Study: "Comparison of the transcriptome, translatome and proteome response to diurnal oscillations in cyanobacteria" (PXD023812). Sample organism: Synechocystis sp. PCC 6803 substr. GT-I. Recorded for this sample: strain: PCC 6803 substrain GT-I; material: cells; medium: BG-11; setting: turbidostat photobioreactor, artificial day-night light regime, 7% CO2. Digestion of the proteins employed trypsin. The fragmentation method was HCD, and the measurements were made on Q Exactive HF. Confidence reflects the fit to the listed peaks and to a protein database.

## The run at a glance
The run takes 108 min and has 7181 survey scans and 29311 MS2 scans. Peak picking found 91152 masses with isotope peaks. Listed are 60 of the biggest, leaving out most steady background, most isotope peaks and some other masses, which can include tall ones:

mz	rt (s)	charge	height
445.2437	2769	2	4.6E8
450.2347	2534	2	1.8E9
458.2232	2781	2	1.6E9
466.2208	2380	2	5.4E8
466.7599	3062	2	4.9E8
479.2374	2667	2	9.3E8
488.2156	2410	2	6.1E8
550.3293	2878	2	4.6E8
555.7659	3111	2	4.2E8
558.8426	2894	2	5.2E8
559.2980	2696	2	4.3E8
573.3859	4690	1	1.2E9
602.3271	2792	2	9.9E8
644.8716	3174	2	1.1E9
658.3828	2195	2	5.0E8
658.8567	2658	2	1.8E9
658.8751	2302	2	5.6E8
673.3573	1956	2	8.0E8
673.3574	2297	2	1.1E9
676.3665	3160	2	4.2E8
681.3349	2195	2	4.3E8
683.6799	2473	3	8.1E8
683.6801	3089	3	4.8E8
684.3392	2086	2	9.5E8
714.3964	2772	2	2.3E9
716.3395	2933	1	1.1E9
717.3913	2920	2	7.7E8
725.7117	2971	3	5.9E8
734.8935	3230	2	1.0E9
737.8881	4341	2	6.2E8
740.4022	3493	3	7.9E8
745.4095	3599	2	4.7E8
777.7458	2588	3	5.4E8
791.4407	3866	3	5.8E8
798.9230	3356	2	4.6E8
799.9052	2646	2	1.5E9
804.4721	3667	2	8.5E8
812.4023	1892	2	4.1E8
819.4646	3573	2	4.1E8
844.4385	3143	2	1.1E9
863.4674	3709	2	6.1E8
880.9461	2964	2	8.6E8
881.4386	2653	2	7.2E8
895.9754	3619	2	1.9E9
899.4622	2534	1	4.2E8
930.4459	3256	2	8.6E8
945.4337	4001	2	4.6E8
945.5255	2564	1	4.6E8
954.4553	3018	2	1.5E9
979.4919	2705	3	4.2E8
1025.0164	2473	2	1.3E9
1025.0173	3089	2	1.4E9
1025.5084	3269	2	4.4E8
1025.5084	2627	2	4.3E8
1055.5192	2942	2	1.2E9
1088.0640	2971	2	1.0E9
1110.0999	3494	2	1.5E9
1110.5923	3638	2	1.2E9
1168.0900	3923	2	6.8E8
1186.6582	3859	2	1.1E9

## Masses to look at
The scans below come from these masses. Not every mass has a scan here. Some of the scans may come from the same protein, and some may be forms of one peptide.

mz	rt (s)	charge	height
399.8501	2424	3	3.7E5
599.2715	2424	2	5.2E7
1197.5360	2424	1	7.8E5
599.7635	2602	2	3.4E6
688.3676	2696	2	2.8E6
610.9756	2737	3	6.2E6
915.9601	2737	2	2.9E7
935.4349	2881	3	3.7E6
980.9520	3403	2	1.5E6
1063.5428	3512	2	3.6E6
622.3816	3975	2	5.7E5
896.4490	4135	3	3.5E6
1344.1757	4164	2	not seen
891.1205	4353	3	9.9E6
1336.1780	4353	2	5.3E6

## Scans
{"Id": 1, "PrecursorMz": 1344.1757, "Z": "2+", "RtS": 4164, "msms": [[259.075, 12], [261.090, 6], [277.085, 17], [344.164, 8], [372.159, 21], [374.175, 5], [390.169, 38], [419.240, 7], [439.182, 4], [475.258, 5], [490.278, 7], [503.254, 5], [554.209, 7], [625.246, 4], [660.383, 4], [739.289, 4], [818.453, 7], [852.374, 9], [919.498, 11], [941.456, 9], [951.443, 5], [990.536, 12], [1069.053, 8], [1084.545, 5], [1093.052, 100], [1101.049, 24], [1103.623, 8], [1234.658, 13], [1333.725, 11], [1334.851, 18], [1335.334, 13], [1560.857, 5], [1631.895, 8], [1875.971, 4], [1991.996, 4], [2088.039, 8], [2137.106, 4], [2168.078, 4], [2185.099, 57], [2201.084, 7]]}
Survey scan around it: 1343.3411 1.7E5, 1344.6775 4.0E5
Candidate peptides:
#1 EM[+15.9949]LLPPDEDANIVMLATGTGIAPFR (confidence 0.99)
Matched peaks: y3+ +PFR (419.240) | y4+ +A (490.278) | y6+ +GI (660.383) | y8+ +GT (818.453) | y9+ +T (919.498) | y10+ +A (990.536) | y11+ +L (1103.623) | y12+ +M (1234.658) | y13+ +V (1333.725) | y15+ +NI (1560.857) | y16+ +A (1631.895) | y18+ +ED (1875.971) | y20+ +PD (2088.039) | y21+ +P (2185.099) | y21++ (1093.052) | b2+ +EM[+15.9949] (277.085) | b3+ +L (390.169) | b4+ +L (503.254) | y21-NH3+ (2168.078) | y21-NH3++ (1084.545) | b2-H2O+ (259.075) | b3-H2O+ (372.159) | a4+ (475.258) | internal PPDE (439.182) | internal PPDED (554.209) | internal PPDEDA (625.246)

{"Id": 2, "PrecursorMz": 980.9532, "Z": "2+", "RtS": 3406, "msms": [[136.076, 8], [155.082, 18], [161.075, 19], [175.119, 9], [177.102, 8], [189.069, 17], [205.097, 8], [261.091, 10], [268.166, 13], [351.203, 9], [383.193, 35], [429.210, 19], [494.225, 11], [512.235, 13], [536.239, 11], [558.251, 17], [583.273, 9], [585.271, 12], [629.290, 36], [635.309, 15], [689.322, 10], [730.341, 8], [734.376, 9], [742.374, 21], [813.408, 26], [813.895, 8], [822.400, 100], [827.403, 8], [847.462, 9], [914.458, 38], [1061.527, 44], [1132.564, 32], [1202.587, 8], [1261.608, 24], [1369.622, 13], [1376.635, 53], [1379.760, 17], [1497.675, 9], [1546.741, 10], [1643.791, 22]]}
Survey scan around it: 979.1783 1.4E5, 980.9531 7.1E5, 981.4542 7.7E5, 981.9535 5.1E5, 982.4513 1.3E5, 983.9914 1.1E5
Candidate peptides:
#1 GMEPGIDEAFTALAEQN[-17.0265]GK (confidence 0.60)
#2 GMEPGIDEAFTALAEQ[-17.0265]NGK (confidence 0.15)
Too few site-determining ions to place the modification firmly.
Matched peaks (top candidate): y4+ (429.210) | y5+ +E (558.251) | y6+ +A (629.290) | y7+ +L (742.374) | y8+ +A (813.408) | y9+ +T (914.458) | y10+ +F (1061.527) | y11+ +A (1132.564) | y12+ +E (1261.608) | y13+ +D (1376.635) | y15+ +GI (1546.741) | y16+ +P (1643.791) | y16++ (822.400) | b2+ +GM (189.069) | b6+ (585.271) | y16-NH3++ (813.895) | a2+ (161.075) | internal PG (155.082) | internal ME (261.091) | internal PGI (268.166) | internal PGID (383.193) | internal PGIDE (512.235) | internal PGIDEA (583.273)

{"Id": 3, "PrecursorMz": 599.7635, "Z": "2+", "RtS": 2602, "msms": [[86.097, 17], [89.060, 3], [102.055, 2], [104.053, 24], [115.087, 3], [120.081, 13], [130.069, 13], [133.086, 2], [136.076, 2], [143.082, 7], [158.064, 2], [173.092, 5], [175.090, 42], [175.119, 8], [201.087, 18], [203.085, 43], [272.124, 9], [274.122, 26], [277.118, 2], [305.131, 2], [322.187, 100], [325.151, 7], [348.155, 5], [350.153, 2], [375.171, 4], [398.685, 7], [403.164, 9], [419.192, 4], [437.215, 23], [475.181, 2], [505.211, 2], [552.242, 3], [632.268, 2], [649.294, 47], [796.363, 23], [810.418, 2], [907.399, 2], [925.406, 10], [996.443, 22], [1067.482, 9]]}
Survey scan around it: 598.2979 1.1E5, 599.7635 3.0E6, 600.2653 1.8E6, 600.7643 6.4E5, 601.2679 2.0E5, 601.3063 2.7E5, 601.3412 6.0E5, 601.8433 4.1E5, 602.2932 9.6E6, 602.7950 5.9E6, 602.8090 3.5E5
Candidate peptides:
#1 MAAEFPDN[+0.9840]FR (confidence 0.99)
Matched peaks: y1+ +R (175.119) | y2+ +F (322.187) | y3+ +N[+0.9840] (437.215) | y4+ +D (552.242) | y5+ +P (649.294) | y5++ (325.151) | y6+ +F (796.363) | y6++ (398.685) | y7+ +E (925.406) | y8+ +A (996.443) | y9+ +A (1067.482) | b2+ +MA (203.085) | b3+ +A (274.122) | b4+ +E (403.164) | y5-NH3+ (632.268) | y7-H2O+ (907.399) | a2+ (175.090) | a4+ (375.171) | internal AA-CO (115.087) | internal AA (143.082) | internal AE-CO (173.092) | internal AE (201.087) | internal AAE (272.124) | internal EF (277.118) | internal AEF (348.155) | internal AAEF (419.192) | internal FPDN[+0.9840] (475.181) | imm(E) (102.055) | imm(M) (104.053) | imm(F) (120.081)

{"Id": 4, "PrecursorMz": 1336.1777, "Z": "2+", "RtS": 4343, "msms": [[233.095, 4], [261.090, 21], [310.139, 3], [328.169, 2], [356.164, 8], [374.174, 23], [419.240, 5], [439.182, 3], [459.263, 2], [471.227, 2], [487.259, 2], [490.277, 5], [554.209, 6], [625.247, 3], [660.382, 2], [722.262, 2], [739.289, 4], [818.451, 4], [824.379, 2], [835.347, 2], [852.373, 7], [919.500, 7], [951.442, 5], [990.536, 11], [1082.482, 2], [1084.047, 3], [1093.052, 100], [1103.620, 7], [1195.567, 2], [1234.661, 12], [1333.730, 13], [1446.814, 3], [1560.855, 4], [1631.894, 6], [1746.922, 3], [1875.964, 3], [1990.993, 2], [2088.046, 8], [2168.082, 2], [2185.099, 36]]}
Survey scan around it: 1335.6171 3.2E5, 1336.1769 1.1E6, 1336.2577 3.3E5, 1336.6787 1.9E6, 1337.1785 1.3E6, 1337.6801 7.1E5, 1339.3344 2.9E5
Compared with scan 1, this peptide measures about 16.00 Da lighter. The peaks in common include scan 1's y12+, y13+, y15+, y16+, y18+, y20+, y21+ and y21++. Moved by the same mass: that scan's b2+ to 261.090, b3+ to 374.174, b4+ to 487.259.
Candidate peptides:
#1 EMLLPPDEDANIVMLATGTGIAPFR (confidence 0.99)
Matched peaks: y3+ +PFR (419.240) | y4+ +A (490.277) | y6+ +GI (660.382) | y8+ +GT (818.451) | y9+ +T (919.500) | y10+ +A (990.536) | y11+ +L (1103.620) | y12+ +M (1234.661) | y13+ +V (1333.730) | y14+ +I (1446.814) | y15+ +N (1560.855) | y16+ +A (1631.894) | y17+ +D (1746.922) | y18+ +E (1875.964) | y19+ +D (1990.993) | y20+ +P (2088.046) | y21+ +P (2185.099) | y21++ (1093.052) | b2+ +EM (261.090) | b3+ +L (374.174) | b4+ +L (487.259) | y21-NH3+ (2168.082) | y21-H2O++ (1084.047) | b3-H2O+ (356.164) | a2+ (233.095) | a4+ (459.263) | internal PPD (310.139) | internal PPDE (439.182) | internal PPDED (554.209) | internal PPDEDA (625.247)

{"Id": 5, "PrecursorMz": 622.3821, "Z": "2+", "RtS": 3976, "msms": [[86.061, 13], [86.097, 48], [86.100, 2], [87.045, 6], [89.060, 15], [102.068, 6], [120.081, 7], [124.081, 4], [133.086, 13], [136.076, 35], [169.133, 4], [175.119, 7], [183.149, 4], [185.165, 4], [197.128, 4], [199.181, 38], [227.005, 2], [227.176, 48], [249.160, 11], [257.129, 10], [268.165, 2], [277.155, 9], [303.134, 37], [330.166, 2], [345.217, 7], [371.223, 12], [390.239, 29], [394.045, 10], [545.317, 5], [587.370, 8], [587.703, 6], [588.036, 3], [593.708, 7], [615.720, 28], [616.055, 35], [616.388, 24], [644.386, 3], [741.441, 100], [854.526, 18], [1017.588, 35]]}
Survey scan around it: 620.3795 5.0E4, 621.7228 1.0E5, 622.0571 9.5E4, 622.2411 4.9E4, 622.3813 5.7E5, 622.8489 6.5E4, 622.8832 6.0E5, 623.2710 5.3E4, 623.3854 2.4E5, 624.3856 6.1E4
Candidate peptides:
#1 LLYLPVAWLR (confidence 0.99)
Matched peaks: y1+ +R (175.119) | y4+ +AWL (545.317) | y5+ +V (644.386) | y6+ +P (741.441) | y6++ (371.223) | y7+ +L (854.526) | y8+ +Y (1017.588) | b2+ +LL (227.176) | b3+ +Y (390.239) | a2+ (199.181) | internal PV-CO (169.133) | internal PV (197.128) | internal LY-CO (249.160) | internal PVA (268.165) | internal LY (277.155) | imm(L/I) (86.097) | imm(Y) (136.076)

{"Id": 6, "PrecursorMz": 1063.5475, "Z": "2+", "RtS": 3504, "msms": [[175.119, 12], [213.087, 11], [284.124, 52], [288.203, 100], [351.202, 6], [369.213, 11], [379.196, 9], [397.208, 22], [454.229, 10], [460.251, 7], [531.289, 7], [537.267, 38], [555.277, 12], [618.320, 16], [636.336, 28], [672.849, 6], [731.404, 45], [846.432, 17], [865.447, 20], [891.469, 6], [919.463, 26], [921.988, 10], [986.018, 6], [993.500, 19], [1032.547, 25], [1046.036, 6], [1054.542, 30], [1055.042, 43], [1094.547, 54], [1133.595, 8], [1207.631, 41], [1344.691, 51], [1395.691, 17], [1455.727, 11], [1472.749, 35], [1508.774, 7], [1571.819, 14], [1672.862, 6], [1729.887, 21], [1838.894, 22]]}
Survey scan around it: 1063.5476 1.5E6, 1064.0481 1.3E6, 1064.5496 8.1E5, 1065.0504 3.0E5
Candidate peptides:
#1 [+26.0157]-EGAIGTVQHLTFDLSAGDLR (confidence 0.85)
Matched peaks: y1+ +R (175.119) | y2+ +L (288.203) | y4+ +GD (460.251) | y5+ +A (531.289) | y6+ +S (618.320) | y7+ +L (731.404) | y8+ +D (846.432) | y9+ +F (993.500) | y10+ +T (1094.547) | y11+ +L (1207.631) | y12+ +H (1344.691) | y12++ (672.849) | y13+ +Q (1472.749) | y14+ +V (1571.819) | y15+ +T (1672.862) | y16+ +G (1729.887) | y16++ (865.447) | y17++ +I (921.988) | y19++ +GA (986.018) | b2+ +[+26.0157]-EG (213.087) | b3+ +A (284.124) | b4+ +I (397.208) | b5+ +G (454.229) | b6+ +T (555.277) | b9+ +VQH (919.463) | b10+ +L (1032.547) | b11+ +T (1133.595) | b13+ +FD (1395.691) | b14+ +L (1508.774) | b18+ (1838.894) | y13-NH3+ (1455.727) | b4-H2O+ (379.196) | b6-H2O+ (537.267) | b7-H2O+ (636.336) | a4+ (369.213) | a9+ (891.469) | precursor-H2O++ (1054.542) | precursor-NH3++ (1055.042)

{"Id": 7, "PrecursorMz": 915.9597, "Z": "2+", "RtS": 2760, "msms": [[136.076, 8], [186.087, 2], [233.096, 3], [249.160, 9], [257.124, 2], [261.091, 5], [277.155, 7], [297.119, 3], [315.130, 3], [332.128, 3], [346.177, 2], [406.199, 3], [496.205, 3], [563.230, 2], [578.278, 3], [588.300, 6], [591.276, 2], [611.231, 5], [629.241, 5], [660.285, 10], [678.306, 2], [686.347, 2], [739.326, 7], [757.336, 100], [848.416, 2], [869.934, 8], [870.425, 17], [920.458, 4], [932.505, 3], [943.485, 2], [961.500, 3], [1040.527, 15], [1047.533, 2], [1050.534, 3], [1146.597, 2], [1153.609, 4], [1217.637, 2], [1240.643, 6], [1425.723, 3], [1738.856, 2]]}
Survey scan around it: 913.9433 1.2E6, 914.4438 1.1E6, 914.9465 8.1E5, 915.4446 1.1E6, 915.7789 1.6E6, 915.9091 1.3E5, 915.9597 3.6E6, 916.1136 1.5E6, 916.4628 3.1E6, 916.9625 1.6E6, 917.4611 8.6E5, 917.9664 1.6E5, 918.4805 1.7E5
Candidate peptides:
#1 YLEGQSIGIIPPGEDDK (confidence 0.99)
Matched peaks: y5+ (563.230) | y6+ +P (660.285) | y7+ +P (757.336) | y8+ +I (870.425) | y10+ +GI (1040.527) | y11+ +I (1153.609) | y12+ +S (1240.643) | y14+ +GQ (1425.723) | b2+ +YL (277.155) | b3+ +E (406.199) | b5+ +GQ (591.276) | b6+ +S (678.306) | b8+ +IG (848.416) | b9+ +I (961.500) | y7-H2O+ (739.326) | b9-H2O+ (943.485) | a2+ (249.160) | internal GQ (186.087) | internal EGQ-H2O (297.119) | internal EGQ (315.130) | internal PPGED (496.205) | internal PPGEDD (611.231) | imm(Y) (136.076)

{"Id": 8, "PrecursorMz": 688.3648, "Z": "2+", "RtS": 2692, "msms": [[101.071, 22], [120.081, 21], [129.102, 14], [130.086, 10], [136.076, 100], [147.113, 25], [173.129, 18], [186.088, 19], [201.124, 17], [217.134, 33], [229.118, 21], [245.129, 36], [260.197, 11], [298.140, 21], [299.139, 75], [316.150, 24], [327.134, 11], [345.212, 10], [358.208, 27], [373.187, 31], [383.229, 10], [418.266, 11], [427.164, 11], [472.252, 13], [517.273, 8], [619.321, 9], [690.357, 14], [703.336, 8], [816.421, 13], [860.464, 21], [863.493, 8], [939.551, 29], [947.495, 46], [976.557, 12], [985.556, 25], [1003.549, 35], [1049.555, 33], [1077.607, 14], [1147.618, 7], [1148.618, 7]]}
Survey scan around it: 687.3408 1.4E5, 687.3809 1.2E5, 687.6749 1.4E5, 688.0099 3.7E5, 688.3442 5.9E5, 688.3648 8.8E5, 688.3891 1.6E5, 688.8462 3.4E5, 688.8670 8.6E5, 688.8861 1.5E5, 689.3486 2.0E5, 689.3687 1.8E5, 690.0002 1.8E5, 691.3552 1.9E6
Candidate peptides:
#1 LN[+0.9840]SISGLAFNPNK (confidence 0.98)
Matched peaks: y1+ +K (147.113) | y3+ +PN (358.208) | y4+ +N (472.252) | y5+ +F (619.321) | y6+ +A (690.357) | y8+ +GL (860.464) | y9+ +S (947.495) | y11+ +SI (1147.618) | b2+ +LN[+0.9840] (229.118) | b3+ +S (316.150) | y1-H2O+ (129.102) | y1-NH3+ (130.086) | b3-H2O+ (298.140) | a2+ (201.124) | imm(F) (120.081) | y11+ M+1 (1148.618)

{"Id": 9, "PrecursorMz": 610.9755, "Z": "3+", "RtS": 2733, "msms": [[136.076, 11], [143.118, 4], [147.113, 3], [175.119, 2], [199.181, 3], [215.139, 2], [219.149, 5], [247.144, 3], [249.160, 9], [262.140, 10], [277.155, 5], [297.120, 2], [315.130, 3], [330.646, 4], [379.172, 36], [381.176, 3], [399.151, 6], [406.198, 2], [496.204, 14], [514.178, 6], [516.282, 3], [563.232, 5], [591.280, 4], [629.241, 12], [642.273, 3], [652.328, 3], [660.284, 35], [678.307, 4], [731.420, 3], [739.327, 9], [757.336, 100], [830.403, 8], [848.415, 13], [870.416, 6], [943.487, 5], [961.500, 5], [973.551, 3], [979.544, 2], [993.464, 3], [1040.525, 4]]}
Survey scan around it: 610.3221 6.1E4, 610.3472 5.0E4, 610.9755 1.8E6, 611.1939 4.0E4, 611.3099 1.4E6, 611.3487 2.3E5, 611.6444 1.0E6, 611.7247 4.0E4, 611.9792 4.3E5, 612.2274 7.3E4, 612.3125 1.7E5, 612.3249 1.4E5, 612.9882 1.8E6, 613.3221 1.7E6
Same neutral mass as scan 7, at another charge and at about the same time. Shared peaks include that scan's b6+, b8+, b9+, y5+, y6+, y7+, y8+ and y10+.
Candidate peptides:
#1 YLEGQSIGIIPPGEDDK (confidence 0.99)
Matched peaks: y1+ +K (147.113) | y2+ +D (262.140) | y5+ +GED (563.232) | y6+ +P (660.284) | y6++ (330.646) | y7+ +P (757.336) | y7++ (379.172) | y8+ +I (870.416) | y10+ +GI (1040.525) | b2+ +YL (277.155) | b3+ +E (406.198) | b5+ +GQ (591.280) | b6+ +S (678.307) | b8+ +IG (848.415) | b9+ +I (961.500) | y6-H2O+ (642.273) | y7-H2O+ (739.327) | b8-H2O+ (830.403) | b9-H2O+ (943.487) | a2+ (249.160) | internal EGQ-H2O (297.120) | internal EGQ (315.130) | internal PPGE (381.176) | internal PGED (399.151) | internal PPGED (496.204) | internal PGEDD (514.178) | imm(Y) (136.076)

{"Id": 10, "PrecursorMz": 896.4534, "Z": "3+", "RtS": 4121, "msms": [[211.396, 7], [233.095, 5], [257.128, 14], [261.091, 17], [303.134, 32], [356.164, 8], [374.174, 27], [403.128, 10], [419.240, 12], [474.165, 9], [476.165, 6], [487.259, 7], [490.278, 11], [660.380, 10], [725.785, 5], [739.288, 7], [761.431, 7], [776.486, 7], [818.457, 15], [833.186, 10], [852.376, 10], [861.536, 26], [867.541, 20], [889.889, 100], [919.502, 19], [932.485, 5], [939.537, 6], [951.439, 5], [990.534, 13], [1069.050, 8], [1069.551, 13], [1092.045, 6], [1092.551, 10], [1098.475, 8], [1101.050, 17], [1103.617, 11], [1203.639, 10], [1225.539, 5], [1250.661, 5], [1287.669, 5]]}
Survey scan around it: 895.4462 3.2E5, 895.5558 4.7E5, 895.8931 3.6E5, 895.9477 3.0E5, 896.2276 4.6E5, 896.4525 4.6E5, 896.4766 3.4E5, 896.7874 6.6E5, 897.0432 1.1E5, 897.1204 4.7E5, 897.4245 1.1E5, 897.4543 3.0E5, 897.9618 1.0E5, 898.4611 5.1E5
The same neutral mass as scan 1, in a different charge state. A modification may sit on another residue here, which would move the fragments between the two sites. The peaks in common include scan 1's y3+, y4+, y6+, y8+, y9+, y10+ and y11+.
Candidate peptides:
#1 EMLLPPDEDANIVM[+15.9949]LATGTGIAPFR (confidence 0.99)
Matched peaks: y3+ +PFR (419.240) | y4+ +A (490.278) | y6+ +GI (660.380) | y7+ +T (761.431) | y8+ +G (818.457) | y9+ +T (919.502) | y10+ +A (990.534) | y11+ +L (1103.617) | y12+ +M[+15.9949] (1250.661) | y21++ (1101.050) | b2+ +EM (261.091) | b3+ +L (374.174) | b4+ +L (487.259) | b11+ (1225.539) | y21-CH4SO++ (1069.050) | y21-H2O++ (1092.045) | b3-H2O+ (356.164) | a2+ (233.095) | y21-CH4SO++ M+1 (1069.551) | y21-H2O++ M+1 (1092.551)

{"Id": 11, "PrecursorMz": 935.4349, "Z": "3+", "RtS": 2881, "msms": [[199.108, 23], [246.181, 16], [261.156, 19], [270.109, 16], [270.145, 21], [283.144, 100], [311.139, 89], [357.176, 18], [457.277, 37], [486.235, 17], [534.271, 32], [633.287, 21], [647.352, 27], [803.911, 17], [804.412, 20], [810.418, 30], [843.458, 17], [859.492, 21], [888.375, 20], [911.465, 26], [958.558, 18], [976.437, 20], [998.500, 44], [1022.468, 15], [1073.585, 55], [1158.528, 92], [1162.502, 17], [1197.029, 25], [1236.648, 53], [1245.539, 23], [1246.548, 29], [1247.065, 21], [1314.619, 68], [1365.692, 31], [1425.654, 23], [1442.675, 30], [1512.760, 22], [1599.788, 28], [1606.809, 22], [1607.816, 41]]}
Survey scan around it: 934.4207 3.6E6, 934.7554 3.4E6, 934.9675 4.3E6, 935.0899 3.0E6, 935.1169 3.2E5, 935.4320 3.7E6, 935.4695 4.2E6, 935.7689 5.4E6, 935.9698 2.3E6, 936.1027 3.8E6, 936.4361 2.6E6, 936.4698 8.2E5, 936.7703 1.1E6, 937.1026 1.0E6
Candidate peptides:
#1 QLEYQNEAGETVQGVC[+57.0215]STYLC[+57.0215]NIK (confidence 0.90)
Matched peaks: y4+ (534.271) | y5+ +L (647.352) | y6+ +Y (810.418) | y7+ +T (911.465) | y8+ +S (998.500) | y9+ +C[+57.0215] (1158.528) | y11+ +GV (1314.619) | y12+ +Q (1442.675) | b8+ (976.437) | b10+ +GE (1162.502) | y12-NH3+ (1425.654) | b7-NH3+ (888.375) | b11-H2O+ (1245.539) | b11-H2O+ M+1 (1246.548)

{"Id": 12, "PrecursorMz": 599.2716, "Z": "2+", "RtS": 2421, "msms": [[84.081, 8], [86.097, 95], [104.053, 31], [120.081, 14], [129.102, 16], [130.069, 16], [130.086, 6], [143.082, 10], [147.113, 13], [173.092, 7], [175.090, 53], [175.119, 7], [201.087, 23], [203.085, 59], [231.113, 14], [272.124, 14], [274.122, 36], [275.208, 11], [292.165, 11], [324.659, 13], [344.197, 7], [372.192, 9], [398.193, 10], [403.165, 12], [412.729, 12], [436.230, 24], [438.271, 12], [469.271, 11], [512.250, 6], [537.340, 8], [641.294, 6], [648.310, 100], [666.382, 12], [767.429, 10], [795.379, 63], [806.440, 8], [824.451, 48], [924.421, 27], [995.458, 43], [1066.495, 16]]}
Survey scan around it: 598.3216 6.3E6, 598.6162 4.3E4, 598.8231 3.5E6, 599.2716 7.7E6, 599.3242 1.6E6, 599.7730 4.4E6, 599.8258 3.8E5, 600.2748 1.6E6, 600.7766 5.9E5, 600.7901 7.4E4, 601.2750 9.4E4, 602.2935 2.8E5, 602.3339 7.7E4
Relative to scan 3, the neutral mass is about 0.98 Da lighter. Shared peaks include that scan's b2+, b3+, b4+ and y1+. Moved by the same mass, divided by the ion's charge: that scan's y3+ to 436.230, y5+ to 648.310, y5++ to 324.659, y6+ to 795.379, y6++ to 398.193.
Candidate peptides:
#1 MAAEFPDNFR (confidence 0.99)
Matched peaks: y1+ +R (175.119) | y3+ +NF (436.230) | y5+ +PD (648.310) | y5++ (324.659) | y6+ +F (795.379) | y6++ (398.193) | y7+ +E (924.421) | y8+ +A (995.458) | y9+ +A (1066.495) | b2+ +MA (203.085) | b3+ +A (274.122) | b4+ +E (403.165) | a2+ (175.090) | internal AA (143.082) | internal AE-CO (173.092) | internal AE (201.087) | internal AAE (272.124) | imm(M) (104.053) | imm(F) (120.081)

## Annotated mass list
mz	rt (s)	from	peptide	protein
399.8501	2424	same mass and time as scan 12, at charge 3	MAAEFPDNFR	petH
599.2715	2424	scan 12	MAAEFPDNFR	petH
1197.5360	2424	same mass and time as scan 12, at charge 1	MAAEFPDNFR	petH
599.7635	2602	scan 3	MAAEFPDN[+0.9840]FR	petH
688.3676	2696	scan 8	LN[+0.9840]SISGLAFNPNK	Slr2004 protein (P73837)
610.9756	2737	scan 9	YLEGQSIGIIPPGEDDK	petH
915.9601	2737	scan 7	YLEGQSIGIIPPGEDDK	petH
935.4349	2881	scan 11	QLEYQNEAGETVQGVC[+57.0215]STYLC[+57.0215]NIK	petH
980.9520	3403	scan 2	GMEPGIDEAFTALAEQN[-17.0265]GK (uncertain)	petH, if the peptide is right
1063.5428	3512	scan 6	[+26.0157]-EGAIGTVQHLTFDLSAGDLR	petH
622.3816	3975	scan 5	LLYLPVAWLR	crtB
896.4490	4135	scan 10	EMLLPPDEDANIVM[+15.9949]LATGTGIAPFR	petH
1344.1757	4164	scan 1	EM[+15.9949]LLPPDEDANIVMLATGTGIAPFR	petH
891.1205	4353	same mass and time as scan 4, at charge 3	EMLLPPDEDANIVMLATGTGIAPFR	petH
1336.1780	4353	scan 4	EMLLPPDEDANIVMLATGTGIAPFR	petH

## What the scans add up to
- Scans 1, 3, 4, 6, 7, 9, 10, 11 and 12: 5 peptides of Ferredoxin--NADP reductase (petH, Q55318). These scans cover residues 149-185, 216-239, 253-277 and 318-327 of its 413 residues. Scan 2 may belong here too.